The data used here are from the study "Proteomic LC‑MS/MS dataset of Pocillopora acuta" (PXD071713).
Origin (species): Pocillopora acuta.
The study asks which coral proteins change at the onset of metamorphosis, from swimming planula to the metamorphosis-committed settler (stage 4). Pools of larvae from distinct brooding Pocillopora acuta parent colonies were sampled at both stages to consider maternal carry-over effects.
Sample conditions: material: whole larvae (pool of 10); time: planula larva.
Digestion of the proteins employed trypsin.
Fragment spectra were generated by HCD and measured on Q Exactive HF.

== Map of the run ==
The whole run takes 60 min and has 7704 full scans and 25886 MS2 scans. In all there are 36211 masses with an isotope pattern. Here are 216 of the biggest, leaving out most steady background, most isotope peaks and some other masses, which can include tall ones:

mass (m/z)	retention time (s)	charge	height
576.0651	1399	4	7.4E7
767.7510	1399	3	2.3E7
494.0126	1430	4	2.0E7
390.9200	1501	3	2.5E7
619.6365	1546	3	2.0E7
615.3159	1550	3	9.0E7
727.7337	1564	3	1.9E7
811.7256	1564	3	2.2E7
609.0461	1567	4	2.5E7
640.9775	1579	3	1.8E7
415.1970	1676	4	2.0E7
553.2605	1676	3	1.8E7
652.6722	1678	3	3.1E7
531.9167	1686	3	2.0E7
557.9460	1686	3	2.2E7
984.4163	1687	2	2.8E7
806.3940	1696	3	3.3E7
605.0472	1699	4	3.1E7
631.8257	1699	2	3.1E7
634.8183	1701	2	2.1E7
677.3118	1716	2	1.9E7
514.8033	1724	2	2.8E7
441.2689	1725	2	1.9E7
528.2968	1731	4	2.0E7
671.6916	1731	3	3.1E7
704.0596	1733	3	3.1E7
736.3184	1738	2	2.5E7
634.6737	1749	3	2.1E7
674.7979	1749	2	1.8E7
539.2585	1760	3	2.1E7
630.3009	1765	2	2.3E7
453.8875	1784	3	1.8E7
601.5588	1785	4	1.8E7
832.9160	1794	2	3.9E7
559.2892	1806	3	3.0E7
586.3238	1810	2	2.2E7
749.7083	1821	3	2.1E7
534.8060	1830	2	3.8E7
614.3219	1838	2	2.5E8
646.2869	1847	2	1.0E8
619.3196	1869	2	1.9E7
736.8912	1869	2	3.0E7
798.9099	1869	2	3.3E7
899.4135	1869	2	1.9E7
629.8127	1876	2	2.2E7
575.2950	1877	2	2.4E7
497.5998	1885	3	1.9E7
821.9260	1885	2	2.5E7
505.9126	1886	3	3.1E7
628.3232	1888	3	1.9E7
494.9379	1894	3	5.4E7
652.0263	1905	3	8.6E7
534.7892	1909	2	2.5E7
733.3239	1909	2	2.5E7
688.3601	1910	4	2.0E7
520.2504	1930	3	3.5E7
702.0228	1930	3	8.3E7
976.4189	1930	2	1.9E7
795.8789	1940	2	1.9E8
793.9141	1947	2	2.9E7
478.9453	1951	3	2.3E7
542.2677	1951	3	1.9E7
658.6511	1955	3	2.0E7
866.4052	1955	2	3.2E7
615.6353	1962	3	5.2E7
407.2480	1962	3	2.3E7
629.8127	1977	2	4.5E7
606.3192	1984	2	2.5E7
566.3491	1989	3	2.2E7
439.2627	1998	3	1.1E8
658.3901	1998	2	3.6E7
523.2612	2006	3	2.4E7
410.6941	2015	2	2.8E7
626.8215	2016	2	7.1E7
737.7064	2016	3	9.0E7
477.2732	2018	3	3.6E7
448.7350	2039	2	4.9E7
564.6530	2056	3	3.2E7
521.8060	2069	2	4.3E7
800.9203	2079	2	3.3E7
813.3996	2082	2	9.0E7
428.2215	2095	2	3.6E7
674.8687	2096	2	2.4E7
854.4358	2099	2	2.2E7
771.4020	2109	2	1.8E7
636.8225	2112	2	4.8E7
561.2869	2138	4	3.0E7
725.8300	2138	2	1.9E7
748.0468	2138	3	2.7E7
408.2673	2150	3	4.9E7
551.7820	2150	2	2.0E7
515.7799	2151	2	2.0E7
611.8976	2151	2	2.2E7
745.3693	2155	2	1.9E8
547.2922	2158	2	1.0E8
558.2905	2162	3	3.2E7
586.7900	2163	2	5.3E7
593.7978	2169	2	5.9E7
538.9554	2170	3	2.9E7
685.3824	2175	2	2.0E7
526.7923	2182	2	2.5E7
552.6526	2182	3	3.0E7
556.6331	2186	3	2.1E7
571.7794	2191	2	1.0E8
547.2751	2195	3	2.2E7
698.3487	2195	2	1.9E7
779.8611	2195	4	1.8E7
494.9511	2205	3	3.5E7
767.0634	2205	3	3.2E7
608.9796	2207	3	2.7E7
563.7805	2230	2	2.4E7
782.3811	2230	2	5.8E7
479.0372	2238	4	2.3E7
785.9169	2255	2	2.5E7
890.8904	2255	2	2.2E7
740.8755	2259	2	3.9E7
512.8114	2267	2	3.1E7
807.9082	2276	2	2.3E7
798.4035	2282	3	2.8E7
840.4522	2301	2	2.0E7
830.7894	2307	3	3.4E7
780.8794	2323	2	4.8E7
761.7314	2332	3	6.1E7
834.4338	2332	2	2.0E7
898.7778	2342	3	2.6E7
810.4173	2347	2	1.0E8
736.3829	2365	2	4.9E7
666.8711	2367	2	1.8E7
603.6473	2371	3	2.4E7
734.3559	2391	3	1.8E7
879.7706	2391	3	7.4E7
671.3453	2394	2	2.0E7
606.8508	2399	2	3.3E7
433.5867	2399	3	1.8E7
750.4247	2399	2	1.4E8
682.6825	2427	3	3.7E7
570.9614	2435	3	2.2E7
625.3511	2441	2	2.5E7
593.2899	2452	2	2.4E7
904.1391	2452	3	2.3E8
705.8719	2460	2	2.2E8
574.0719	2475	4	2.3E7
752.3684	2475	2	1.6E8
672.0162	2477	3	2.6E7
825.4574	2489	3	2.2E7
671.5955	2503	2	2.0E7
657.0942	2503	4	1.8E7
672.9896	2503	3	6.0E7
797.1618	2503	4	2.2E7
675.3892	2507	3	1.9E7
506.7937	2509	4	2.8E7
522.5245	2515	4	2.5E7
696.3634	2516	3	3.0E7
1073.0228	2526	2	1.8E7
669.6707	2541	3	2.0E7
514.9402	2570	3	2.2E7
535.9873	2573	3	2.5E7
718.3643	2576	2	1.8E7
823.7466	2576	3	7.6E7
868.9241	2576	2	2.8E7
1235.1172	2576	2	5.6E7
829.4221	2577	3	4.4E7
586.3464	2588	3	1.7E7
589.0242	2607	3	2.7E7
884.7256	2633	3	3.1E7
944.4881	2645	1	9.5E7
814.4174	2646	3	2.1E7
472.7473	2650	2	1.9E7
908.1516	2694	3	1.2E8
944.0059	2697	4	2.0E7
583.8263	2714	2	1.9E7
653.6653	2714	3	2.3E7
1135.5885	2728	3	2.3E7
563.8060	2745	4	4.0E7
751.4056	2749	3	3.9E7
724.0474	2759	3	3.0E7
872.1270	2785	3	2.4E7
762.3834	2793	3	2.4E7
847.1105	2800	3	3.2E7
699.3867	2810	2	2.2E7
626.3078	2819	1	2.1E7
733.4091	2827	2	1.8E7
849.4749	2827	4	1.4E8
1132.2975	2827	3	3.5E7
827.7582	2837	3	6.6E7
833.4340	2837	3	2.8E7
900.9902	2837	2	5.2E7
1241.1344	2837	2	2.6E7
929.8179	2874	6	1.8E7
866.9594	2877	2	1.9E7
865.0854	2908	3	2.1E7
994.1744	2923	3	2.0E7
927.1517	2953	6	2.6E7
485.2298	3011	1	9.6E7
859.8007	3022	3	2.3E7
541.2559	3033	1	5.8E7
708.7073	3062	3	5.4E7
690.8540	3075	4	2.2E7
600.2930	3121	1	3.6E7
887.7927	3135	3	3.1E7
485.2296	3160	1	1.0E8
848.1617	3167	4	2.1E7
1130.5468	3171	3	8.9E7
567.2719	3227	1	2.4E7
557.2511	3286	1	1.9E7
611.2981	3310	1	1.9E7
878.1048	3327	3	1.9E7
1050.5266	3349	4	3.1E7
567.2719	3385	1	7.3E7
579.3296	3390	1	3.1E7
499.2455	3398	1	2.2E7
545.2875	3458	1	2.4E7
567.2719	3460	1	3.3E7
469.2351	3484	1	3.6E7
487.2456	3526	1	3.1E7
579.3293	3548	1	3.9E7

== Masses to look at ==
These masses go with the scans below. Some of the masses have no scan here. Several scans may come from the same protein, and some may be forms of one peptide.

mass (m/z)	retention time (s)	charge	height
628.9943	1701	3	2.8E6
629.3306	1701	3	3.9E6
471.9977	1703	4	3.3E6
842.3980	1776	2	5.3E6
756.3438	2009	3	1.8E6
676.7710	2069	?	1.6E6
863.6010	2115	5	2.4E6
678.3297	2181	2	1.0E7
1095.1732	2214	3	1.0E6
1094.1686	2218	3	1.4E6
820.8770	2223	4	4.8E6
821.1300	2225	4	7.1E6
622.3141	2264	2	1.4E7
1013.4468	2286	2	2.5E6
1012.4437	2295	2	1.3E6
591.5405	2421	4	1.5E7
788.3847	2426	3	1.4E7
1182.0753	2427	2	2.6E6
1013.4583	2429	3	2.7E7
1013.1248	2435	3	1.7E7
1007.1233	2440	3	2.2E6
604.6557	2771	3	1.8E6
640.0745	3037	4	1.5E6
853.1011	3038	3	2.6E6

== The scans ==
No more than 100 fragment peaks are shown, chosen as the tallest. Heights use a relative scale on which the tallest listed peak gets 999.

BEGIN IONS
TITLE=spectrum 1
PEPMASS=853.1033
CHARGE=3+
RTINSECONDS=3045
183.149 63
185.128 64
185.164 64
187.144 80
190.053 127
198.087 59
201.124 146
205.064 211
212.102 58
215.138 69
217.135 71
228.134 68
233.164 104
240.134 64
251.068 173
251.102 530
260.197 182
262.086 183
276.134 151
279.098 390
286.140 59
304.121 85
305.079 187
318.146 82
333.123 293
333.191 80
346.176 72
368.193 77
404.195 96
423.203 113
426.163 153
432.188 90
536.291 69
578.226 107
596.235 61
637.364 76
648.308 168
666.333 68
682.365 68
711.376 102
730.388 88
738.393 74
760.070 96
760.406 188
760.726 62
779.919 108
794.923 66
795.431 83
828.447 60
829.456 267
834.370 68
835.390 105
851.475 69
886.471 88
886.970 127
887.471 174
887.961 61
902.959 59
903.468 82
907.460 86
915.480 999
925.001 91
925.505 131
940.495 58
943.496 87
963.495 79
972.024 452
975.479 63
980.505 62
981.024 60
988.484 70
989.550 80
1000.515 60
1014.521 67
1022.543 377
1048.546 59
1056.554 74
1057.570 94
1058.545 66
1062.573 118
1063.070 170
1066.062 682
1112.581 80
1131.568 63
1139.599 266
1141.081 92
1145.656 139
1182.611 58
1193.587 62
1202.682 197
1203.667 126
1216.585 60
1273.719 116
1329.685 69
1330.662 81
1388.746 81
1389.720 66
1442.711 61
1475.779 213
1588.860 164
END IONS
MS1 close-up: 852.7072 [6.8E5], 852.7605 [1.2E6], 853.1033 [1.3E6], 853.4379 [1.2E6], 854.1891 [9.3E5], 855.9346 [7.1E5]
Labelled peaks: 333.19 is y3, 648.31 is y5, 666.33 is y11^2, 730.39 is y12^2, 779.92 is y13^2, 829.46 is y14^2, 886.97 is y15^2, 915.48 is y16^2, 972.02 is y17^2, 1022.54 is y18^2, 1066.06 is y19^2, 1139.60 is y20^2, 760.07 is y20^3, 279.10 is b2, 426.16 is b3, 1014.52 is y8-18, 963.50 is y17-17^2, 596.24 is b5-18, 251.10 is a2, 286.14 is internal-IGD, 760.41 is y20^3 13C, 887.47 is y15^2 13C
Peptide call: DYFSTIGDVVKAEVIRDWETGR with an M+1 precursor
Assignment confidence: 90%
Runners-up: n/a
From: RRM domain-containing protein (pdam_00004121, A0A3M6UCA4, Pocillopora damicornis)

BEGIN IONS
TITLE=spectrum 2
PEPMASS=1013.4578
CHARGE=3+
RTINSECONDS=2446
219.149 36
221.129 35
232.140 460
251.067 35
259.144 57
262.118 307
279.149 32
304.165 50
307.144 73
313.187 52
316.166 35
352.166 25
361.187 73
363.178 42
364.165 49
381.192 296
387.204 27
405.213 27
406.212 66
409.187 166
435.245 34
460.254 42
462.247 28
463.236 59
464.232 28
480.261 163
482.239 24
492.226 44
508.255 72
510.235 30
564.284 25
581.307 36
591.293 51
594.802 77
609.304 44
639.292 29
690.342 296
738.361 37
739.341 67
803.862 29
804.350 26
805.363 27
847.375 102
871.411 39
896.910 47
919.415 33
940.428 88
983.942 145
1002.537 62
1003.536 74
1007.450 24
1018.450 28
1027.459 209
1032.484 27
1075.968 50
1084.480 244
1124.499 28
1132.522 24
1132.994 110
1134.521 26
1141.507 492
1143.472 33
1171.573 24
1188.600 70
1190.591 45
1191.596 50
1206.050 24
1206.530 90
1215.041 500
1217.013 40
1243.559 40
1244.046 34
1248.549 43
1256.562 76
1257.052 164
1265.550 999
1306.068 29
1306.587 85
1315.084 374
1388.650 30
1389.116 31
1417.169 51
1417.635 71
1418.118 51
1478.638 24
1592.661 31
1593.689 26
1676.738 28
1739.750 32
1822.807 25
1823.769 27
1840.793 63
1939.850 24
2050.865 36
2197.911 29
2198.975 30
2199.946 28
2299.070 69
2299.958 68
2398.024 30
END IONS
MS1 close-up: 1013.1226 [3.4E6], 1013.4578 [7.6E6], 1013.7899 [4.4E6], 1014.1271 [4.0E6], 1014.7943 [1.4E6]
Labelled peaks: 232.14 is y2, 460.25 is y4, 690.34 is y6, 805.36 is y7, 919.42 is y8, 1032.48 is y9, 1188.60 is y10, 594.80 is y10^2, 739.34 is y13^2, 803.86 is y14^2, 847.38 is y15^2, 896.91 is y16^2, 940.43 is y17^2, 983.94 is y18^2, 1027.46 is y19^2, 1084.48 is y20^2, 1141.51 is y21^2, 1215.04 is y22^2, 1265.55 is y23^2, 1315.08 is y24^2, 262.12 is b3, 409.19 is b4, 508.26 is b5, 609.30 is b6, 1171.57 is y10-17, 1018.45 is y19-18^2, 1075.97 is y20-17^2, 1132.99 is y21-17^2, 1206.53 is y22-17^2, 1256.56 is y23-18^2, 1257.05 is y23-17^2, 1306.59 is y24-17^2, 591.29 is b6-18, 738.36 is b7-18, 381.19 is a4, 480.26 is a5, 581.31 is a6, 1007.45 is p-17^3, 304.17 is internal-GFV, 352.17 is internal-FGF, 405.21 is internal-GFVT
Peptide call: GFGFVTFNNSSSVSEACDRLNDTELDGR with an M+1 precursor
Assignment confidence: 90%
Runners-up: n/a
From: RRM domain-containing protein (pdam_00004121, A0A3M6UCA4, Pocillopora damicornis)

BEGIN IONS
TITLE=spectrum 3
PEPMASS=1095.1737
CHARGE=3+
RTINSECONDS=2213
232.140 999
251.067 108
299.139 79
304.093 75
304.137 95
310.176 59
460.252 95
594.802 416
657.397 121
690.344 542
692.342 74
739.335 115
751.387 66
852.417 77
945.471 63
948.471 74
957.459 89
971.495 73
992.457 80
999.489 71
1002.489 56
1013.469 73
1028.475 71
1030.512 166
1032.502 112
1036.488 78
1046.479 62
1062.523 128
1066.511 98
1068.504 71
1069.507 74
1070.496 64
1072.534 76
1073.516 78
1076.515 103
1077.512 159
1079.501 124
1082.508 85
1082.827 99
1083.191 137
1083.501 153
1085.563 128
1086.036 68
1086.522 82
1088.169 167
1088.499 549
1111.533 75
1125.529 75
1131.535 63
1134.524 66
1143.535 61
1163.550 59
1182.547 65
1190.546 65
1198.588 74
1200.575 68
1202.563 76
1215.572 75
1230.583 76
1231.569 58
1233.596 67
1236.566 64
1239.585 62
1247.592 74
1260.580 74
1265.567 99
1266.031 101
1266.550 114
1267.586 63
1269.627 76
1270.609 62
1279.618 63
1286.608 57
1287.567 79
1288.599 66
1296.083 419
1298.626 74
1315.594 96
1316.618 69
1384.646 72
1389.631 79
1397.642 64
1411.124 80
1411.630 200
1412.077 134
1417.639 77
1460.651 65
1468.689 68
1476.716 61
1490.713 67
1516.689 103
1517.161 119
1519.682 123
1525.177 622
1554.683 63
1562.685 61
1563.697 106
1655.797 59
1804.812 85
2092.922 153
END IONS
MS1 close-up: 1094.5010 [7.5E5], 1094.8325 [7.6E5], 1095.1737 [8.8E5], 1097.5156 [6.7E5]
Labelled peaks: 232.14 is y2, 460.25 is y4, 690.34 is y6, 1032.50 is y9, 594.80 is y10^2, 739.34 is y13^2, 1265.57 is y23^2, 751.39 is b7, 999.49 is b9, 2092.92 is b20, 1296.08 is b24^2, 1411.12 is b26^2, 1525.18 is b28^2, 1286.61 is y11-17, 1389.63 is y12-17, 1460.65 is y13-17, 1384.65 is b13-17, 1287.57 is b24-17^2, 1516.69 is b28-17^2, 1088.17 is p-18^3, 1088.50 is p-17^3, 1411.63 is b26^2 13C
Peptide call: SRGFGFVTFNNSSSVSEACDRLNDTELDGR with an M+3 precursor
Assignment confidence: 90%
Runners-up: n/a
From: RRM domain-containing protein (pdam_00004121, A0A3M6UCA4, Pocillopora damicornis)

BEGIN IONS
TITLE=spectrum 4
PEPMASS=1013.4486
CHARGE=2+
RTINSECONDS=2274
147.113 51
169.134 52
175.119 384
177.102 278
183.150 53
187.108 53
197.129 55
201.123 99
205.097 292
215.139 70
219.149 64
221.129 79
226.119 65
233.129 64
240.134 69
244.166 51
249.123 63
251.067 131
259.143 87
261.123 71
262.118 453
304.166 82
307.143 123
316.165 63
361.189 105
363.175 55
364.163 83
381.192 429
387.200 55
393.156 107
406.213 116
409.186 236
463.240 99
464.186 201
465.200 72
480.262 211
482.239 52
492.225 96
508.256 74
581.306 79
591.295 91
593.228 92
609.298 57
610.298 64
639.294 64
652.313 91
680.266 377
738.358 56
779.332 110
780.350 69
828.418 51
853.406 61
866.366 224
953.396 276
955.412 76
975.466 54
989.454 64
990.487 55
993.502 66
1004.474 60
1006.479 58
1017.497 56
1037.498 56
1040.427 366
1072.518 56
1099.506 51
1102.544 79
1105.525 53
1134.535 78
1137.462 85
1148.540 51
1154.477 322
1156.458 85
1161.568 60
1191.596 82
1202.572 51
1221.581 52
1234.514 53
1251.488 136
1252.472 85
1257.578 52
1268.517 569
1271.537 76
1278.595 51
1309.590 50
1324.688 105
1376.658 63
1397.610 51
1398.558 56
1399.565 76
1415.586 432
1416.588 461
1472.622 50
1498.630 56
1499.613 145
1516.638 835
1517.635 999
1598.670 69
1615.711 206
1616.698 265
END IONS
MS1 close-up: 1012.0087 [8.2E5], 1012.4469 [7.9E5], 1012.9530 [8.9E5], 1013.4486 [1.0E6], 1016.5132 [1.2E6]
Labelled peaks: 175.12 is y1, 393.16 is y3, 464.19 is y4, 593.23 is y5, 680.27 is y6, 779.33 is y7, 866.37 is y8, 953.40 is y9, 1040.43 is y10, 1154.48 is y11, 1268.52 is y12, 1415.59 is y13, 1516.64 is y14, 1615.71 is y15, 205.10 is b2, 262.12 is b3, 409.19 is b4, 508.26 is b5, 609.30 is b6, 1137.46 is y11-17, 1251.49 is y12-17, 1398.56 is y13-17, 1498.63 is y14-18, 1499.61 is y14-17, 1598.67 is y15-17, 591.30 is b6-18, 738.36 is b7-18, 177.10 is a2, 381.19 is a4, 480.26 is a5, 581.31 is a6, 187.11 is internal-SV, 201.12 is internal-VT, 221.13 is internal-TF-28, 249.12 is internal-TF, 304.17 is internal-GFV, 610.30 is b6 13C, 1399.57 is y13-17 13C, 1416.59 is y13 13C, 1517.64 is y14 13C
Peptide call: GFGFVTFNNSSSVSEACDR with an M+2 precursor
Assignment confidence: 90%
Runners-up: n/a
From: RRM domain-containing protein (pdam_00004121, A0A3M6UCA4, Pocillopora damicornis)

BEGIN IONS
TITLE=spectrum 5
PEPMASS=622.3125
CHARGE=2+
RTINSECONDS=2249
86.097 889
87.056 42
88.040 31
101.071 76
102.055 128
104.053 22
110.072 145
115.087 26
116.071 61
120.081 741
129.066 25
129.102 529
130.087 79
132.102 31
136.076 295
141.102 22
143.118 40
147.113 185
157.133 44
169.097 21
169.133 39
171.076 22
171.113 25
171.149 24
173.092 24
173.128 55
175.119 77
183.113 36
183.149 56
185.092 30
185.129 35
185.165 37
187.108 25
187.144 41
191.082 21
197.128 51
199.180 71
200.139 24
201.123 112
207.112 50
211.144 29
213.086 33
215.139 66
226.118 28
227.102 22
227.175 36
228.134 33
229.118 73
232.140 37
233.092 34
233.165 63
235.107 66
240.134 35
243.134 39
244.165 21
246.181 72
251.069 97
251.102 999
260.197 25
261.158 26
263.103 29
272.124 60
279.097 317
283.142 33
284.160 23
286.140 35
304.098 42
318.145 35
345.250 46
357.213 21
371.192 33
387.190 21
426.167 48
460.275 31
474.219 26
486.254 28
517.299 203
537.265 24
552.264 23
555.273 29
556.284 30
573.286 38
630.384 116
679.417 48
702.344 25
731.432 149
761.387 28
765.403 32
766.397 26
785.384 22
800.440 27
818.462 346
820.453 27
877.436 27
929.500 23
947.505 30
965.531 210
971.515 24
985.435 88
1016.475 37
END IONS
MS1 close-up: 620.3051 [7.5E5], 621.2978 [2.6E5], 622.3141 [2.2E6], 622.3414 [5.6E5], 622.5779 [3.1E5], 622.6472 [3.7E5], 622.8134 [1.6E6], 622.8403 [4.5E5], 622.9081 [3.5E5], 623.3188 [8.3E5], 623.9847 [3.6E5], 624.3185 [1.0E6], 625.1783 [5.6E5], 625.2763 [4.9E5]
Labelled peaks: 147.11 is y1, 246.18 is y2, 345.25 is y3, 460.28 is y4, 517.30 is y5, 630.38 is y6, 731.43 is y7, 818.46 is y8, 965.53 is y9, 279.10 is b2, 426.17 is b3, 129.10 is y1-18, 130.09 is y1-17, 357.21 is y7-18^2, 556.28 is y10-17^2, 88.04 is a1, 251.10 is a2, 143.12 is internal-IG-28, 171.11 is internal-IG, 187.14 is internal-TI-28, 197.13 is internal-TI-18, 207.11 is internal-FS-28, 215.14 is internal-TI, 235.11 is internal-FS, 272.12 is internal-GDV, 286.14 is internal-IGD, 371.19 is internal-GDVV, 387.19 is internal-TIGD, 86.10 is L/I immonium, 120.08 is F immonium, 136.08 is Y immonium
Peptide call: DYFSTIGDVVK
Assignment confidence: 99%
Runners-up: n/a
From: RRM domain-containing protein (pdam_00004121, A0A3M6UCA4, Pocillopora damicornis)

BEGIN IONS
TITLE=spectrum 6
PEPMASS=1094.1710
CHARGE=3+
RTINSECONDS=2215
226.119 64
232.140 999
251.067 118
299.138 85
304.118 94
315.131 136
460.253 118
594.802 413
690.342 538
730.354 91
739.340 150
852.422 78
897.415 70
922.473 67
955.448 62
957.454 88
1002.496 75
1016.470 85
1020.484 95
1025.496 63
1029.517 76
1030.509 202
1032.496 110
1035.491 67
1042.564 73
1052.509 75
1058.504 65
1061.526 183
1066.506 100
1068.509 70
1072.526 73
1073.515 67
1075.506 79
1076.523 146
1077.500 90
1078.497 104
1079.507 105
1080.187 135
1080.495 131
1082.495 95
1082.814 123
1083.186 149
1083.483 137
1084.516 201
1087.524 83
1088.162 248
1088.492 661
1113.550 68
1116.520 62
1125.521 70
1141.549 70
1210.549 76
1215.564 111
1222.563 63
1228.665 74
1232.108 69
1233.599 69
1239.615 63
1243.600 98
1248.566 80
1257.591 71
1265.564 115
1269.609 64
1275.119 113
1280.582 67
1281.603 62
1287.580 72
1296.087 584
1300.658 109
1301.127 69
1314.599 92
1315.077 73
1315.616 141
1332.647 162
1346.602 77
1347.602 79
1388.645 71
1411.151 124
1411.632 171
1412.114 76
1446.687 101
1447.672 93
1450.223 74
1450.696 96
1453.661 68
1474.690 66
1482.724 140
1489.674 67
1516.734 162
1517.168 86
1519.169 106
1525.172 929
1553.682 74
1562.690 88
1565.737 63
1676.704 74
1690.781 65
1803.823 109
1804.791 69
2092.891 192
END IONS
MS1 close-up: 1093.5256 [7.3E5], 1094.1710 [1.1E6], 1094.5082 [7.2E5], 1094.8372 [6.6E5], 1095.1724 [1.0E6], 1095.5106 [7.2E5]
Labelled peaks: 232.14 is y2, 460.25 is y4, 690.34 is y6, 1032.50 is y9, 594.80 is y10^2, 739.34 is y13^2, 1265.56 is y23^2, 1315.08 is y24^2, 1388.65 is y25^2, 1519.17 is y28^2, 852.42 is b8, 1113.55 is b10, 1314.60 is b12, 1803.82 is b17, 2092.89 is b20, 1296.09 is b24^2, 1346.60 is b25^2, 1411.15 is b26^2, 1525.17 is b28^2, 1553.68 is b29^2, 1676.70 is y15-17, 1210.55 is b11-17, 1287.58 is b24-17^2, 1088.16 is p-18^3, 1088.49 is p-17^3
Peptide call: SRGFGFVTFNNSSSVSEACDRLNDTELDGR
Assignment confidence: 90%
Runners-up: n/a
From: RRM domain-containing protein (pdam_00004121, A0A3M6UCA4, Pocillopora damicornis)

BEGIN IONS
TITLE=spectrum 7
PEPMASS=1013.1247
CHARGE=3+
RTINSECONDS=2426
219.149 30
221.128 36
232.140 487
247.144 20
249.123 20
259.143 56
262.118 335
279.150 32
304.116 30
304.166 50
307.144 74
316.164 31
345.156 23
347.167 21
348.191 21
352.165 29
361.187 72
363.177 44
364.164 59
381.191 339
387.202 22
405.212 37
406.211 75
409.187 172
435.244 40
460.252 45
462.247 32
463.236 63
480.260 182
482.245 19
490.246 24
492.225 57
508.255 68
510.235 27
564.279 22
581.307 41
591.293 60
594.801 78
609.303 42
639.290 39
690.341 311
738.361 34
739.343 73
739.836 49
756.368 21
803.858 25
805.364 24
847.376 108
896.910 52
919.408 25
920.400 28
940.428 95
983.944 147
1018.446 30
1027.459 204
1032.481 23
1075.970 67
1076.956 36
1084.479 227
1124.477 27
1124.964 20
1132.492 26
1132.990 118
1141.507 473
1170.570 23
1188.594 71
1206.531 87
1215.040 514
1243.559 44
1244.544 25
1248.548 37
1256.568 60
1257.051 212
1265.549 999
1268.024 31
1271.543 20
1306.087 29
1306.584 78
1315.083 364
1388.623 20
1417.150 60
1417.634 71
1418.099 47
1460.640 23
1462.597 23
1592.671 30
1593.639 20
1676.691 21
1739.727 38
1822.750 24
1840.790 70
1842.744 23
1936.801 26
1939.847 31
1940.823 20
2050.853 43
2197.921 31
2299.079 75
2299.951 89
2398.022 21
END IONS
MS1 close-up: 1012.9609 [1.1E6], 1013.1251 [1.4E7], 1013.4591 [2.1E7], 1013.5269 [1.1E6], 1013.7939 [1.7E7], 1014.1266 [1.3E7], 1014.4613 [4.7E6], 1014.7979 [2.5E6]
Compared with scan 6, this peptide measures about 243.14 Da lighter. Shared peaks include that scan's y2, y4, y6, y10^2, y13^2, y23^2, y24^2 and y25^2.
Labelled peaks: 232.14 is y2, 347.17 is y3, 460.25 is y4, 690.34 is y6, 805.36 is y7, 919.41 is y8, 1188.59 is y10, 594.80 is y10^2, 739.34 is y13^2, 803.86 is y14^2, 847.38 is y15^2, 896.91 is y16^2, 940.43 is y17^2, 983.94 is y18^2, 1027.46 is y19^2, 1084.48 is y20^2, 1141.51 is y21^2, 1215.04 is y22^2, 1265.55 is y23^2, 1315.08 is y24^2, 1388.62 is y25^2, 1417.15 is y26^2, 262.12 is b3, 409.19 is b4, 508.26 is b5, 609.30 is b6, 756.37 is b7, 1460.64 is y13-17, 1018.45 is y19-18^2, 1075.97 is y20-17^2, 1132.49 is y21-18^2, 1132.99 is y21-17^2, 1206.53 is y22-17^2, 1256.57 is y23-18^2, 1257.05 is y23-17^2, 1306.09 is y24-18^2, 1306.58 is y24-17^2, 490.25 is b5-18, 591.29 is b6-18, 738.36 is b7-18, 381.19 is a4, 480.26 is a5, 581.31 is a6, 219.15 is internal-FV-28, 221.13 is internal-TF-28, 247.14 is internal-FV, 249.12 is internal-TF, 304.17 is internal-GFV, 348.19 is internal-FVT, 352.17 is internal-FGF, 405.21 is internal-GFVT
Peptide call: GFGFVTFNNSSSVSEACDRLNDTELDGR
Assignment confidence: 90%
Runners-up: n/a
From: RRM domain-containing protein (pdam_00004121, A0A3M6UCA4, Pocillopora damicornis)

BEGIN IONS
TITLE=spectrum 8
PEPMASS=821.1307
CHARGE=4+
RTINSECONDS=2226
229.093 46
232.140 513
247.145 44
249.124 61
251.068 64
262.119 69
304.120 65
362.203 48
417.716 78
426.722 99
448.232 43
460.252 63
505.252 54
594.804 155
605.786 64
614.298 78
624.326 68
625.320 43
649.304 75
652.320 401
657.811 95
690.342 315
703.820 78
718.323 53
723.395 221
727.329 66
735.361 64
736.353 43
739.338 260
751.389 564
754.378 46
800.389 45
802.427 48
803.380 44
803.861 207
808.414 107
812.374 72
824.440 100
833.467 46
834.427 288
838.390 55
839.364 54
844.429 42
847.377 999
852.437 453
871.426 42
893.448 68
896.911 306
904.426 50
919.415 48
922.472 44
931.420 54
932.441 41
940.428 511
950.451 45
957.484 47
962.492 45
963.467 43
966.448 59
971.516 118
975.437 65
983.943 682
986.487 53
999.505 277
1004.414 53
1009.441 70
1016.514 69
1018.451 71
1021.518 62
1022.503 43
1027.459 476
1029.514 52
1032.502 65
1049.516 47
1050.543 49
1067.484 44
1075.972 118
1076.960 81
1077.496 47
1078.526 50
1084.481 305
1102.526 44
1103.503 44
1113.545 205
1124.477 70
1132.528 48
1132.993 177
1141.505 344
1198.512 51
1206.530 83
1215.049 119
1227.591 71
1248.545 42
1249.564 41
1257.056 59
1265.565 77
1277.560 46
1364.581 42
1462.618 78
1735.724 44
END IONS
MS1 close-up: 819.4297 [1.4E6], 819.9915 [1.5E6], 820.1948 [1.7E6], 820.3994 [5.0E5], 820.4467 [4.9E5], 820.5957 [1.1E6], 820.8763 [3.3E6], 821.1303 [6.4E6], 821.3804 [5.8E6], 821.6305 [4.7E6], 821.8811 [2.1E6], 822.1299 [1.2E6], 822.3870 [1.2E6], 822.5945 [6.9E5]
Labelled peaks: 232.14 is y2, 460.25 is y4, 690.34 is y6, 919.42 is y8, 1032.50 is y9, 594.80 is y10^2, 703.82 is y12^2, 739.34 is y13^2, 803.86 is y14^2, 847.38 is y15^2, 896.91 is y16^2, 940.43 is y17^2, 983.94 is y18^2, 1027.46 is y19^2, 1084.48 is y20^2, 1141.51 is y21^2, 1265.57 is y23^2, 448.23 is b4, 505.25 is b5, 652.32 is b6, 751.39 is b7, 852.44 is b8, 426.72 is b8^2, 999.51 is b9, 1113.55 is b10, 1227.59 is b11, 614.30 is b11^2, 657.81 is b12^2, 931.42 is y17-18^2, 975.44 is y18-17^2, 1018.45 is y19-18^2, 1075.97 is y20-17^2, 1132.99 is y21-17^2, 1206.53 is y22-17^2, 1257.06 is y23-17^2, 834.43 is b8-18, 417.72 is b8-18^2, 605.79 is b11-17^2, 649.30 is b12-17^2, 624.33 is a6, 723.40 is a7, 824.44 is a8, 971.52 is a9, 229.09 is internal-NN, 247.15 is internal-FV, 249.12 is internal-TF, 262.12 is internal-FN
Peptide call: SRGFGFVTFNNSSSVSEACDRLNDTELDGR with an M+1 precursor
Assignment confidence: 90%
Runners-up: n/a
From: RRM domain-containing protein (pdam_00004121, A0A3M6UCA4, Pocillopora damicornis)

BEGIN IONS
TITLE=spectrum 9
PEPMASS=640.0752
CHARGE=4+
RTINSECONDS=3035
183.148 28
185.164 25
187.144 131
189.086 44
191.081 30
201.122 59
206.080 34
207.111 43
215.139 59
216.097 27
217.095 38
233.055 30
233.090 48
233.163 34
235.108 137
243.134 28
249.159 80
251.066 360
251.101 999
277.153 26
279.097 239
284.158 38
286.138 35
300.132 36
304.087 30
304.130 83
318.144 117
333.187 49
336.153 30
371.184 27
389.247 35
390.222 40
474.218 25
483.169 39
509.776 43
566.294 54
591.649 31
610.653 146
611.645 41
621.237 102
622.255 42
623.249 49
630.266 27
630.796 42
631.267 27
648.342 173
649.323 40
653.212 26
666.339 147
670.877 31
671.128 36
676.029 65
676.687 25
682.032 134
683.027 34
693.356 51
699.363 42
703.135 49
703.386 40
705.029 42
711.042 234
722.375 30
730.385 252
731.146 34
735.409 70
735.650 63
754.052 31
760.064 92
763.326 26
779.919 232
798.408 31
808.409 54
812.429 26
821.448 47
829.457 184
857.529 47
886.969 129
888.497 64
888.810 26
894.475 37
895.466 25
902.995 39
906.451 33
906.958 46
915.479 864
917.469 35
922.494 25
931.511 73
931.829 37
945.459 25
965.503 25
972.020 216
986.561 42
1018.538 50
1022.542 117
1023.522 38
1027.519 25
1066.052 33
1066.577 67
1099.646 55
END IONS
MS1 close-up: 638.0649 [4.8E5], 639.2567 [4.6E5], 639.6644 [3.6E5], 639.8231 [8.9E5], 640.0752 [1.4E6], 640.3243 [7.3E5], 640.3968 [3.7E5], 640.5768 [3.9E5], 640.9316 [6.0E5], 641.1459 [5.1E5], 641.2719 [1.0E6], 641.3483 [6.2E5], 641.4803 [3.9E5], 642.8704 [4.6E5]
Labelled peaks: 333.19 is y3, 566.29 is y9^2, 666.34 is y11^2, 730.39 is y12^2, 779.92 is y13^2, 829.46 is y14^2, 886.97 is y15^2, 591.65 is y15^3, 915.48 is y16^2, 610.65 is y16^3, 972.02 is y17^2, 648.34 is y17^3, 1022.54 is y18^2, 682.03 is y18^3, 1066.05 is y19^2, 711.04 is y19^3, 760.06 is y20^3, 279.10 is b2, 906.96 is y16-17^2, 251.10 is a2, 187.14 is internal-TI-28, 189.09 is internal-ST, 207.11 is internal-FS-28, 215.14 is internal-TI, 217.10 is internal-FS-18, 235.11 is internal-FS, 286.14 is internal-IGD, 318.14 is internal-FST-18, 336.15 is internal-FST
Peptide call: DYFSTIGDVVKAEVIRDWETGR with an M+1 precursor
Assignment confidence: 99%
Runners-up: n/a
From: RRM domain-containing protein (pdam_00004121, A0A3M6UCA4, Pocillopora damicornis)

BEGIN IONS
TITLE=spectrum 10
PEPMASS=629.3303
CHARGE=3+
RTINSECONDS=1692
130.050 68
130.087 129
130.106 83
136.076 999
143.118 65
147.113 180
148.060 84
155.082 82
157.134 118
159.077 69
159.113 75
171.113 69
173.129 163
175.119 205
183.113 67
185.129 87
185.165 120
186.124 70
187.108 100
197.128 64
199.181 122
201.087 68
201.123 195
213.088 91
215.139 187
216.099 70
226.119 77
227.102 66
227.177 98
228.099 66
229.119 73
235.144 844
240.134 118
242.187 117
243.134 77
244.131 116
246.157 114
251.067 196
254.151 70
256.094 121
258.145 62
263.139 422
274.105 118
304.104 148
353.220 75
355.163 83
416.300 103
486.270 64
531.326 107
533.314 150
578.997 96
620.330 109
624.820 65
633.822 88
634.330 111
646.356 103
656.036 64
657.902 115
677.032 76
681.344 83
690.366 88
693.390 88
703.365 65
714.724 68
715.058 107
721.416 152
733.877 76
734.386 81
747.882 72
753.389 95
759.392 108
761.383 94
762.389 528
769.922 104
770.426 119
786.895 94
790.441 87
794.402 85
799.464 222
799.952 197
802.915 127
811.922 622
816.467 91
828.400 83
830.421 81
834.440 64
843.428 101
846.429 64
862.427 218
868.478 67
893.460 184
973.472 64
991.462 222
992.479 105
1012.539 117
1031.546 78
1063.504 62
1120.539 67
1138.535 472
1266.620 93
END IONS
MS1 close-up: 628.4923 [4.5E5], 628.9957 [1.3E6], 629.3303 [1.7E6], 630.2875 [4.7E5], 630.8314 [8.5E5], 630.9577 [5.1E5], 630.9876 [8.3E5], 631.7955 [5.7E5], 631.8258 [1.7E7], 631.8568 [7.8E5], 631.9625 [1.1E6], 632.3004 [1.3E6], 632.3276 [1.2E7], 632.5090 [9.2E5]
Labelled peaks: 147.11 is y1, 416.30 is y3, 531.33 is y4, 646.36 is y5, 761.38 is y6, 862.43 is y7, 991.46 is y8, 1138.54 is y9, 1266.62 is y10, 633.82 is y10^2, 690.37 is y11^2, 733.88 is y12^2, 762.39 is y13^2, 811.92 is y14^2, 893.46 is y15^2, 263.14 is b2, 130.09 is y1-17, 242.19 is y2-18, 973.47 is y8-18, 1120.54 is y9-18, 624.82 is y10-18^2, 681.34 is y11-18^2, 753.39 is y13-18^2, 802.92 is y14-18^2, 235.14 is a2, 173.13 is internal-SL-28, 183.11 is internal-SL-18, 201.12 is internal-SL, 226.12 is internal-VGS-18, 240.13 is internal-GSL-18, 244.13 is internal-VGS, 258.15 is internal-GSL, 136.08 is Y immonium
Peptide call: VYVGSLKFETDDDRLK with an M+1 precursor
Assignment confidence: 99%
Runners-up: n/a
From: RRM domain-containing protein (pdam_00004121, A0A3M6UCA4, Pocillopora damicornis)

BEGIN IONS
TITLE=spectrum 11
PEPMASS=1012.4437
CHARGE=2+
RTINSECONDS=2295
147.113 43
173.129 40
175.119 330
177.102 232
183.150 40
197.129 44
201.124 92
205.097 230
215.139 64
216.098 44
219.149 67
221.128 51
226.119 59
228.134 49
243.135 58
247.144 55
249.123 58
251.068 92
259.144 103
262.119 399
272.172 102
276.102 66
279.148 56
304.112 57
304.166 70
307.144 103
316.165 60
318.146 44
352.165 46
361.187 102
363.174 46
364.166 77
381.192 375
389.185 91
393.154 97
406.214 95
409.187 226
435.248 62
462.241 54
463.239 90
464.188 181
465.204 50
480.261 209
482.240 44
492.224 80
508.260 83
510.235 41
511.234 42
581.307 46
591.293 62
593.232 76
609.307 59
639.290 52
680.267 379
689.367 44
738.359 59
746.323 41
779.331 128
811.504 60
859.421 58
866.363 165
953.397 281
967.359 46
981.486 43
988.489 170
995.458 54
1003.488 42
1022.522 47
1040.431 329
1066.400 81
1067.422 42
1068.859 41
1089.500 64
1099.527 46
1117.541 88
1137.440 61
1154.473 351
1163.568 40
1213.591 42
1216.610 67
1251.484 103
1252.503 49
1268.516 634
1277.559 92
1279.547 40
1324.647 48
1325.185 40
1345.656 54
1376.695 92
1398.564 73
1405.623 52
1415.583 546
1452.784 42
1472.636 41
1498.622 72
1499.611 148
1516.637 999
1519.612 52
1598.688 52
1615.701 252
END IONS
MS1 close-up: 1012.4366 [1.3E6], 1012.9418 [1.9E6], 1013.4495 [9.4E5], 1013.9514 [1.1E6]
Relative to scan 7, this peptide measures about 1013.48 Da lighter. The peaks in common include scan 7's b3, b4, b5 and b6. Shifted by that mass: that scan's y10 to 175.12 (y1 here).
Labelled peaks: 175.12 is y1, 393.15 is y3, 464.19 is y4, 593.23 is y5, 680.27 is y6, 779.33 is y7, 866.36 is y8, 953.40 is y9, 1040.43 is y10, 1154.47 is y11, 1268.52 is y12, 1415.58 is y13, 1516.64 is y14, 1615.70 is y15, 205.10 is b2, 262.12 is b3, 409.19 is b4, 508.26 is b5, 609.31 is b6, 1137.44 is y11-17, 1251.48 is y12-17, 1398.56 is y13-17, 1498.62 is y14-18, 1499.61 is y14-17, 1598.69 is y15-17, 591.29 is b6-18, 738.36 is b7-18, 177.10 is a2, 381.19 is a4, 480.26 is a5, 581.31 is a6, 173.13 is internal-VT-28, 201.12 is internal-VT, 219.15 is internal-FV-28, 221.13 is internal-TF-28, 247.14 is internal-FV, 249.12 is internal-TF, 304.17 is internal-GFV, 352.17 is internal-FGF
Peptide call: GFGFVTFNNSSSVSEACDR
Assignment confidence: 90%
Runners-up: n/a
From: RRM domain-containing protein (pdam_00004121, A0A3M6UCA4, Pocillopora damicornis)

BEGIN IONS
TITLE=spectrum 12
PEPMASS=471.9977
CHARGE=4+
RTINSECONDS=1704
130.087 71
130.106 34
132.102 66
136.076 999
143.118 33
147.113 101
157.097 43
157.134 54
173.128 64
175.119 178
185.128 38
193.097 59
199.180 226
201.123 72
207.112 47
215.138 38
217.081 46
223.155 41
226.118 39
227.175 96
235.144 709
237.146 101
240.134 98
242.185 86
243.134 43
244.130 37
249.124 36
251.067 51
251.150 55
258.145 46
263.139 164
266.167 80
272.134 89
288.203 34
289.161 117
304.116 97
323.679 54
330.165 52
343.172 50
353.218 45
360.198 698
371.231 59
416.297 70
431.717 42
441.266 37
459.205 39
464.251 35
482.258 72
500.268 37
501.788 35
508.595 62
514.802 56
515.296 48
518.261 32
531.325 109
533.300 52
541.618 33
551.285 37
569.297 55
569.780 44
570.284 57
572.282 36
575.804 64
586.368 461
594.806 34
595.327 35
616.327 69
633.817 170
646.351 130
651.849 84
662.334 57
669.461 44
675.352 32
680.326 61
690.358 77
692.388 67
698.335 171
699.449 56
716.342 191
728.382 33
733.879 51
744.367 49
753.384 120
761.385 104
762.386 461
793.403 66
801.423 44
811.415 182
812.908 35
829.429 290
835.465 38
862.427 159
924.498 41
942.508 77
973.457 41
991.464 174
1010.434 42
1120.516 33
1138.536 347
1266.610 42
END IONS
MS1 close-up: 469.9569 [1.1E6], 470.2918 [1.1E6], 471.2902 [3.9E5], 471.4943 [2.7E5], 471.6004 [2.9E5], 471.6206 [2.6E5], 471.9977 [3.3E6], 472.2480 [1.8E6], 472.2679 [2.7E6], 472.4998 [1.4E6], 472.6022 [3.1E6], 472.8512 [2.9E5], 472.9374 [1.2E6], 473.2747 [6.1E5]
Labelled peaks: 147.11 is y1, 416.30 is y3, 531.33 is y4, 266.17 is y4^2, 646.35 is y5, 323.68 is y5^2, 761.39 is y6, 862.43 is y7, 431.72 is y7^2, 991.46 is y8, 1138.54 is y9, 569.78 is y9^2, 633.82 is y10^2, 690.36 is y11^2, 733.88 is y12^2, 762.39 is y13^2, 508.60 is y13^3, 541.62 is y14^3, 263.14 is b2, 130.09 is y1-17, 242.19 is y2-18, 973.46 is y8-18, 1120.52 is y9-18, 753.38 is y13-18^2, 235.14 is a2, 157.10 is internal-VG, 173.13 is internal-SL-28, 201.12 is internal-SL, 217.08 is internal-TD, 226.12 is internal-VGS-18, 244.13 is internal-VGS, 272.13 is internal-DR, 136.08 is Y immonium, 570.28 is y9^2 13C
Peptide call: VYVGSLKFETDDDRLK
Assignment confidence: 99%
Runners-up: n/a
From: RRM domain-containing protein (pdam_00004121, A0A3M6UCA4, Pocillopora damicornis)
Probable co-eluting peptide: EKLESELILANR (3+), giving 175.12 is y1, 258.15 is b2, 289.16 is y2, 360.20 is y3, 371.23 is b3, 500.27 is b4, 586.37 is y5, 699.45 is y6, 716.34 is b6, 829.43 is b7, 942.51 is b8

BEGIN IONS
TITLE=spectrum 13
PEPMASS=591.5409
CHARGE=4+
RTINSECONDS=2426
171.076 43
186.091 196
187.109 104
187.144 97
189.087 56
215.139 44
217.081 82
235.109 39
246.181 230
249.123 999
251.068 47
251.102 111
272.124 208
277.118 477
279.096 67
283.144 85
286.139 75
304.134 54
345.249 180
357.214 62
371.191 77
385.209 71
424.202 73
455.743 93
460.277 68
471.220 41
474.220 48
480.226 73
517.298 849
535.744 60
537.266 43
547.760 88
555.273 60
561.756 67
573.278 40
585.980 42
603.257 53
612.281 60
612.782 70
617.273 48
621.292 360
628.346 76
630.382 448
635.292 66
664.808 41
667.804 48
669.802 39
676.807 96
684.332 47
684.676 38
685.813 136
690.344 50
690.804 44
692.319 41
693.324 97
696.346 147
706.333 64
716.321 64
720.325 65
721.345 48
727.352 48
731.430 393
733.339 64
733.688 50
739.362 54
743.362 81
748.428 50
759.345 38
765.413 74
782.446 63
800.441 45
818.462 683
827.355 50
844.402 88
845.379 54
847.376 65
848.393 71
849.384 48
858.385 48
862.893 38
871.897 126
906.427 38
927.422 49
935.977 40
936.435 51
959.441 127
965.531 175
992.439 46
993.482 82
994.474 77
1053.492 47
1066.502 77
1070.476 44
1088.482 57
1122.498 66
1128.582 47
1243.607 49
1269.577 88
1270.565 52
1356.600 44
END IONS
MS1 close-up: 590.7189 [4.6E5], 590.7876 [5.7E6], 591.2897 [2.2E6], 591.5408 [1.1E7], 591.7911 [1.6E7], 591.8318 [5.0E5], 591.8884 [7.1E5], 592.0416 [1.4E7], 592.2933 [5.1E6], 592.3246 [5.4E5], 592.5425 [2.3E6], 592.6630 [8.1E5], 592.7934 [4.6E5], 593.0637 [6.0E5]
Compared with scan 5, the neutral mass is about 1119.52 Da heavier. The peaks in common include that scan's y2, y3, y4, y5, y6, y7, y8 and y9.
Labelled peaks: 246.18 is y2, 345.25 is y3, 460.28 is y4, 517.30 is y5, 630.38 is y6, 731.43 is y7, 818.46 is y8, 965.53 is y9, 1128.58 is y10, 1243.61 is y11, 585.98 is y15^3, 935.98 is y16^2, 696.35 is y18^3, 739.36 is y19^3, 277.12 is b2, 992.44 is b8, 635.29 is b16^3, 357.21 is y7-18^2, 690.80 is b11-18^2, 858.39 is b14-18^2, 249.12 is a2, 171.08 is internal-ST-18, 187.14 is internal-TI-28, 189.09 is internal-ST, 215.14 is internal-TI, 217.08 is internal-TD, 235.11 is internal-FS, 251.10 is internal-DY-28, 272.12 is internal-GDV, 279.10 is internal-DY, 286.14 is internal-IGD, 371.19 is internal-GDVV, 385.21 is internal-IGDV
Peptide call: FETDDDRLKDYFSTIGDVVK
Assignment confidence: 99%
Runners-up: n/a
From: RRM domain-containing protein (pdam_00004121, A0A3M6UCA4, Pocillopora damicornis)

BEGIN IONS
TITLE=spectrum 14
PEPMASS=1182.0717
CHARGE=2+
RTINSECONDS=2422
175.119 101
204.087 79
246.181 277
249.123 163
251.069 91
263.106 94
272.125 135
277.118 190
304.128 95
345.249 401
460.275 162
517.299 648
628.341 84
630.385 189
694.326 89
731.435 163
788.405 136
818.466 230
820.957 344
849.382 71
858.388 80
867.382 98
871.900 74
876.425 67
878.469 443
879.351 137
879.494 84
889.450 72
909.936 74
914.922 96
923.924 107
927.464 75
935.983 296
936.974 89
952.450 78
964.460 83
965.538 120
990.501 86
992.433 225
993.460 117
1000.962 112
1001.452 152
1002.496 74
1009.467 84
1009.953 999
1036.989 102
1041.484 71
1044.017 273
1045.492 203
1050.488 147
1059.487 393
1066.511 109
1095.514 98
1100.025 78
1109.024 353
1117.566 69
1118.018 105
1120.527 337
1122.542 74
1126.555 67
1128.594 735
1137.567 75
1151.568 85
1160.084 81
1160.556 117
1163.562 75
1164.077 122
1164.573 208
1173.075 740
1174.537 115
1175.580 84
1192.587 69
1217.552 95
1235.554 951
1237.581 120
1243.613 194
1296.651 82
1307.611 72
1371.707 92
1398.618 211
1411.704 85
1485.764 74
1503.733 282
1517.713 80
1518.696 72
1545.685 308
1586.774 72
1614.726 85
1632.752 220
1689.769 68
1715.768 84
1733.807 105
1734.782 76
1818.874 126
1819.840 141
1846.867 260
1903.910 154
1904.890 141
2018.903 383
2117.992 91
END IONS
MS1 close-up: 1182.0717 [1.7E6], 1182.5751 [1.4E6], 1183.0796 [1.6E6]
The same neutral mass as scan 13, in a different charge state and at about the same time. Recurring here: scan 13's y5, y6, y7, y8, y9, y10, y11 and y16^2.
Labelled peaks: 246.18 is y2, 345.25 is y3, 460.28 is y4, 517.30 is y5, 630.39 is y6, 731.44 is y7, 818.47 is y8, 965.54 is y9, 1128.59 is y10, 1243.61 is y11, 1371.71 is y12, 820.96 is y14^2, 878.47 is y15^2, 935.98 is y16^2, 1044.02 is y18^2, 277.12 is b2, 879.35 is b7, 992.43 is b8, 1120.53 is b9, 1235.55 is b10, 1398.62 is b11, 1545.69 is b12, 867.38 is b14^2, 1846.87 is b15, 923.92 is b15^2, 952.45 is b16^2, 2018.90 is b17, 1009.95 is b17^2, 2117.99 is b18, 1059.49 is b18^2, 1109.02 is b19^2, 927.46 is y16-17^2, 1217.55 is b10-18, 1614.73 is b13-18, 1715.77 is b14-18, 858.39 is b14-18^2, 914.92 is b15-18^2, 1001.45 is b17-17^2, 1050.49 is b18-18^2, 1100.03 is b19-18^2, 249.12 is a2, 1173.08 is p-18^2, 272.13 is internal-GDV
Peptide call: FETDDDRLKDYFSTIGDVVK
Assignment confidence: 99%
Runners-up: n/a
From: RRM domain-containing protein (pdam_00004121, A0A3M6UCA4, Pocillopora damicornis)

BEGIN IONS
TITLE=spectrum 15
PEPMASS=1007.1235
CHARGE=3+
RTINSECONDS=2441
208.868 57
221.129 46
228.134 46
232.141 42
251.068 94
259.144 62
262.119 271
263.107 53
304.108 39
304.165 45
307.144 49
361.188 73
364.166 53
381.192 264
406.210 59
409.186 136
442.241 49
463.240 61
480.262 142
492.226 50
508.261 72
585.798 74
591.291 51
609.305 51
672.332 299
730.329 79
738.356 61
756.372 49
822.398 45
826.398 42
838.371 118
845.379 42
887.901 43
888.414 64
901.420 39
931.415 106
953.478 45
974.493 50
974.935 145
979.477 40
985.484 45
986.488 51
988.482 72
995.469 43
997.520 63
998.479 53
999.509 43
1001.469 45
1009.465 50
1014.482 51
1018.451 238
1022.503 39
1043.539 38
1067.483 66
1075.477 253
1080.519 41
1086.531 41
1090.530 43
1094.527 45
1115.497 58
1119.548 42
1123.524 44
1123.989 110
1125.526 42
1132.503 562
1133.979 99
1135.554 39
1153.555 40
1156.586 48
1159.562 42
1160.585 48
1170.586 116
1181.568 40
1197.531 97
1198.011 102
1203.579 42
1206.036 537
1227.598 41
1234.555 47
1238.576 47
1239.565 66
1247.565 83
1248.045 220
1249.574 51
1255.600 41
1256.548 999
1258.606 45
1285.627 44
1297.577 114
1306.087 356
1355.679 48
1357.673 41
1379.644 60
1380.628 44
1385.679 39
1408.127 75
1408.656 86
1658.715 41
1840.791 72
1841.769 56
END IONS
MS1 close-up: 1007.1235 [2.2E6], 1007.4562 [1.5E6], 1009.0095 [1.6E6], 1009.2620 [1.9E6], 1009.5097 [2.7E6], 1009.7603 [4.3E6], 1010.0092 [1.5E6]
Labelled peaks: 232.14 is y2, 442.24 is y4, 672.33 is y6, 1014.48 is y9, 1170.59 is y10, 585.80 is y10^2, 1285.63 is y11, 730.33 is y13^2, 838.37 is y15^2, 887.90 is y16^2, 931.42 is y17^2, 974.94 is y18^2, 1018.45 is y19^2, 1075.48 is y20^2, 1132.50 is y21^2, 1206.04 is y22^2, 1256.55 is y23^2, 1306.09 is y24^2, 1408.13 is y26^2, 262.12 is b3, 409.19 is b4, 508.26 is b5, 609.31 is b6, 756.37 is b7, 1153.56 is y10-17, 1658.72 is y15-17, 1123.99 is y21-17^2, 1197.53 is y22-17^2, 1247.57 is y23-18^2, 1248.05 is y23-17^2, 1297.58 is y24-17^2, 591.29 is b6-18, 738.36 is b7-18, 381.19 is a4, 480.26 is a5, 228.13 is internal-LN, 304.17 is internal-GFV
Peptide call: GFGFVTFNNSSSVSEACDRLNDTELD[-18.0106]GR
Assignment confidence: 35%
Runners-up: n/a
From: RRM domain-containing protein (pdam_00004121, A0A3M6UCA4, Pocillopora damicornis), if the peptide is right

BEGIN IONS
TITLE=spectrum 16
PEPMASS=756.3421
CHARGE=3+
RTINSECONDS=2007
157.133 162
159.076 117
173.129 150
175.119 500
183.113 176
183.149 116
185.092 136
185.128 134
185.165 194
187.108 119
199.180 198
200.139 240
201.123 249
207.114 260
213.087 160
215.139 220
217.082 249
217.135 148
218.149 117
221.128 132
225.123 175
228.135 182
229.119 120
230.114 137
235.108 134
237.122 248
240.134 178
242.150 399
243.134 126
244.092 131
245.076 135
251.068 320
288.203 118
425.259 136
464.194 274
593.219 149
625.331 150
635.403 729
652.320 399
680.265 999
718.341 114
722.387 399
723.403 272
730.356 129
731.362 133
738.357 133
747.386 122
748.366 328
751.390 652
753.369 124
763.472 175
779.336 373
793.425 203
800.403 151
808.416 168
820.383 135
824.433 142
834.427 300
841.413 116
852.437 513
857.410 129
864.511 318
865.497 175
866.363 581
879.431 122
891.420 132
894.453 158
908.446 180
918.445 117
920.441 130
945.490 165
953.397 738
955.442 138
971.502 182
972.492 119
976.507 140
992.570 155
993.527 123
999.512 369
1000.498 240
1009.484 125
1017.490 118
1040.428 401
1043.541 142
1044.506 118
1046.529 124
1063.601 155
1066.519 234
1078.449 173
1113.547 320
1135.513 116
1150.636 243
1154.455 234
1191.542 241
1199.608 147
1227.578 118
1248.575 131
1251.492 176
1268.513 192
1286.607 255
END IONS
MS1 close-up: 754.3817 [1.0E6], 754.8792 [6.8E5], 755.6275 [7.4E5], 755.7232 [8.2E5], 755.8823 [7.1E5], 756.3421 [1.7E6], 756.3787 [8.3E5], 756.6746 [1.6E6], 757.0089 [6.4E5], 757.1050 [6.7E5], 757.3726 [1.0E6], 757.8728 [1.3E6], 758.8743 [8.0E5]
Against scan 11, the neutral mass is about 243.13 Da heavier. Recurring here: that scan's y1, y4, y6, y7, y8, y9, y10 and y12. Shifted by that mass: scan 11's b4 to 652.32 (b6 here), b5 to 751.39 (b7 here), b6 to 852.44 (b8 here).
Labelled peaks: 175.12 is y1, 464.19 is y4, 680.27 is y6, 779.34 is y7, 866.36 is y8, 953.40 is y9, 1040.43 is y10, 1268.51 is y12, 652.32 is b6, 751.39 is b7, 852.44 is b8, 999.51 is b9, 1113.55 is b10, 1227.58 is b11, 1251.49 is y12-17, 834.43 is b8-18
Peptide call: SRGFGFVTFNNSSSVSEACDR
Assignment confidence: 90%
Runners-up: n/a
From: RRM domain-containing protein (pdam_00004121, A0A3M6UCA4, Pocillopora damicornis)

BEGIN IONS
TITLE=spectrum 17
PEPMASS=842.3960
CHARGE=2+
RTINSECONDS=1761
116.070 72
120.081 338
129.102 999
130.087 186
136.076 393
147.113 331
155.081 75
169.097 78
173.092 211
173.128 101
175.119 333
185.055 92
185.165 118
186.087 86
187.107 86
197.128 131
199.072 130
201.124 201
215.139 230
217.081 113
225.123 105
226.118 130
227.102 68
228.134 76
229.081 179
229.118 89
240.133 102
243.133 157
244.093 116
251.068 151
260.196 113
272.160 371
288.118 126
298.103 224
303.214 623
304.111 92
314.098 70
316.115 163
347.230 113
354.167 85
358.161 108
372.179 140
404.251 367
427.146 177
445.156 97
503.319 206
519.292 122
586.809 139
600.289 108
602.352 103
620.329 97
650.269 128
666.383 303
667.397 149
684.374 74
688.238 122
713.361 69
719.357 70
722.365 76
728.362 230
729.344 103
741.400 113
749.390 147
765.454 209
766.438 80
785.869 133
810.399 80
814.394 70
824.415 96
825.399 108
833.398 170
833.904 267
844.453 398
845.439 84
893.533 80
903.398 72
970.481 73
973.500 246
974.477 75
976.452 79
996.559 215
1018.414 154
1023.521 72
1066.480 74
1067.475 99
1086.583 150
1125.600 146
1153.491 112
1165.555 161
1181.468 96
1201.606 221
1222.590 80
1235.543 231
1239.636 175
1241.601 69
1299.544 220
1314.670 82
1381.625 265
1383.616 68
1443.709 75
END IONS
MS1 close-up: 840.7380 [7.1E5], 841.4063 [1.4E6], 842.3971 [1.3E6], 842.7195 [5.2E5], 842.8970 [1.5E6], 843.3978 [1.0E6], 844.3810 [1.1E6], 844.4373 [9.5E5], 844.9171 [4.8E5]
Labelled peaks: 147.11 is y1, 260.20 is y2, 347.23 is y3, 404.25 is y4, 503.32 is y5, 666.38 is y6, 765.45 is y7, 893.53 is y8, 996.56 is y9, 1125.60 is y10, 1239.64 is y11, 620.33 is y11^2, 728.36 is y13^2, 785.87 is y14^2, 229.08 is b2, 316.12 is b3, 445.16 is b4, 688.24 is b6, 1018.41 is b9, 1181.47 is b10, 129.10 is y1-18, 130.09 is y1-17, 719.36 is y13-18^2, 298.10 is b3-18, 427.15 is b4-18, 288.12 is a3, 1153.49 is a10, 833.40 is p-18^2, 136.08 is Y immonium, 833.90 is p-18^2 13C
Peptide call: [+42.0106]-ADSENECKVYVGSLK
Assignment confidence: 90%
Runners-up: n/a
From: RRM domain-containing protein (pdam_00004121, A0A3M6UCA4, Pocillopora damicornis)

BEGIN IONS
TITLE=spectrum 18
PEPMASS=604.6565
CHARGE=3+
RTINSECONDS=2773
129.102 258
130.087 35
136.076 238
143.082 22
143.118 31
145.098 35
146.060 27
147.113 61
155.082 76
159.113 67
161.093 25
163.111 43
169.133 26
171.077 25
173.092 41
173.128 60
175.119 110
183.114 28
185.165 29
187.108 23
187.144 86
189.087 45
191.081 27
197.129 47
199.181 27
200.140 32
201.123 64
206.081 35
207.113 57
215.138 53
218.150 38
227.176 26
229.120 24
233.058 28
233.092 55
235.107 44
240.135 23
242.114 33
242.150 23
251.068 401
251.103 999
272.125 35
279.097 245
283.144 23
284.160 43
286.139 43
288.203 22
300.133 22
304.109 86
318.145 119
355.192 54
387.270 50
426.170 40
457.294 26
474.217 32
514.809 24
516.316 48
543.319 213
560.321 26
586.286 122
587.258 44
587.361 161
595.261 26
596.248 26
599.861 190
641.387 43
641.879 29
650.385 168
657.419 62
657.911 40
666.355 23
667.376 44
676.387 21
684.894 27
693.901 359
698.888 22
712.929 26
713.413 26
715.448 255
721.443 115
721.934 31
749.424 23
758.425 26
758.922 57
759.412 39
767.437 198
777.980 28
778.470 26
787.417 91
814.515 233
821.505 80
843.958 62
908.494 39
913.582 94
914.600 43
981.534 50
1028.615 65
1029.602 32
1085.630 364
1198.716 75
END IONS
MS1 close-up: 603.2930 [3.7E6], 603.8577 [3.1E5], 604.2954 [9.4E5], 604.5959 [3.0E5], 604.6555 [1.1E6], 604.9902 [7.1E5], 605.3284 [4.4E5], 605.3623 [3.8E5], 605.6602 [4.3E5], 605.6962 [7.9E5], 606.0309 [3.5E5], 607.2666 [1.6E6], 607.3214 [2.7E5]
Against scan 5, this peptide measures about 568.34 Da heavier. Recurring here: that scan's b2 and b3. Moved by the same mass: scan 5's y1 to 715.45 (y6 here), y2 to 814.52 (y7 here), y3 to 913.58 (y8 here), y4 to 1028.62 (y9 here), y5 to 1085.63 (y10 here).
Labelled peaks: 175.12 is y1, 288.20 is y2, 387.27 is y3, 516.32 is y4, 715.45 is y6, 814.52 is y7, 913.58 is y8, 457.29 is y8^2, 1028.62 is y9, 514.81 is y9^2, 1085.63 is y10, 543.32 is y10^2, 1198.72 is y11, 599.86 is y11^2, 650.39 is y12^2, 693.90 is y13^2, 767.44 is y14^2, 279.10 is b2, 426.17 is b3, 641.39 is y12-18^2, 641.88 is y12-17^2, 684.89 is y13-18^2, 758.43 is y14-18^2, 758.92 is y14-17^2, 251.10 is a2, 161.09 is internal-ST-28, 171.08 is internal-ST-18, 187.14 is internal-TI-28, 189.09 is internal-ST, 197.13 is internal-TI-18, 200.14 is internal-KA, 201.12 is internal-EV-28, 207.11 is internal-FS-28, 215.14 is internal-TI, 229.12 is internal-EV, 235.11 is internal-FS, 272.13 is internal-GDV, 286.14 is internal-IGD, 136.08 is Y immonium
Peptide call: DYFSTIGDVVKAEVIR
Assignment confidence: 99%
Runners-up: n/a
From: RRM domain-containing protein (pdam_00004121, A0A3M6UCA4, Pocillopora damicornis)

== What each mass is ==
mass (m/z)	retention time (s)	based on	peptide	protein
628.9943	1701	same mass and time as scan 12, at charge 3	VYVGSLKFETDDDRLK	RRM domain-containing protein (A0A3M6UCA4)
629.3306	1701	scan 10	VYVGSLKFETDDDRLK with an M+1 precursor	RRM domain-containing protein (A0A3M6UCA4)
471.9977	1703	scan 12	VYVGSLKFETDDDRLK	RRM domain-containing protein (A0A3M6UCA4)
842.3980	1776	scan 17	[+42.0106]-ADSENECKVYVGSLK	RRM domain-containing protein (A0A3M6UCA4)
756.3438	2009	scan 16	SRGFGFVTFNNSSSVSEACDR	RRM domain-containing protein (A0A3M6UCA4)
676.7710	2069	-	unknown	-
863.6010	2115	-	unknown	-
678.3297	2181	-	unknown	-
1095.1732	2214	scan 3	SRGFGFVTFNNSSSVSEACDRLNDTELDGR with an M+3 precursor	RRM domain-containing protein (A0A3M6UCA4)
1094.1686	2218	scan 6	SRGFGFVTFNNSSSVSEACDRLNDTELDGR	RRM domain-containing protein (A0A3M6UCA4)
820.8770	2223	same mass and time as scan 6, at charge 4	SRGFGFVTFNNSSSVSEACDRLNDTELDGR	RRM domain-containing protein (A0A3M6UCA4)
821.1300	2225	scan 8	SRGFGFVTFNNSSSVSEACDRLNDTELDGR with an M+1 precursor	RRM domain-containing protein (A0A3M6UCA4)
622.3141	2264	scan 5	DYFSTIGDVVK	RRM domain-containing protein (A0A3M6UCA4)
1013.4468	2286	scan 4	GFGFVTFNNSSSVSEACDR with an M+2 precursor	RRM domain-containing protein (A0A3M6UCA4)
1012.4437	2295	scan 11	GFGFVTFNNSSSVSEACDR	RRM domain-containing protein (A0A3M6UCA4)
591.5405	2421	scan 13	FETDDDRLKDYFSTIGDVVK	RRM domain-containing protein (A0A3M6UCA4)
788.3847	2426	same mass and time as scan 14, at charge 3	FETDDDRLKDYFSTIGDVVK	RRM domain-containing protein (A0A3M6UCA4)
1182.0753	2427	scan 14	FETDDDRLKDYFSTIGDVVK	RRM domain-containing protein (A0A3M6UCA4)
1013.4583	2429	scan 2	GFGFVTFNNSSSVSEACDRLNDTELDGR with an M+1 precursor	RRM domain-containing protein (A0A3M6UCA4)
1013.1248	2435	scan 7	GFGFVTFNNSSSVSEACDRLNDTELDGR	RRM domain-containing protein (A0A3M6UCA4)
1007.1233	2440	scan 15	GFGFVTFNNSSSVSEACDRLNDTELD[-18.0106]GR (only a guess)	RRM domain-containing protein (A0A3M6UCA4), if the peptide is right
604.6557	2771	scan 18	DYFSTIGDVVKAEVIR	RRM domain-containing protein (A0A3M6UCA4)
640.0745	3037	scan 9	DYFSTIGDVVKAEVIRDWETGR with an M+1 precursor	RRM domain-containing protein (A0A3M6UCA4)
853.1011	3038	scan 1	DYFSTIGDVVKAEVIRDWETGR with an M+1 precursor	RRM domain-containing protein (A0A3M6UCA4)

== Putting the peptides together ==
- Scans 1, 2, 3, 4, 5, 6, 7, 8, 9, 10, 11, 12, 13, 14, 16, 17 and 18: 10 peptides of RRM domain-containing protein (pdam_00004121, A0A3M6UCA4, Pocillopora damicornis). These scans cover residues 2-77 of its 171 residues. Scan 15 may belong here too.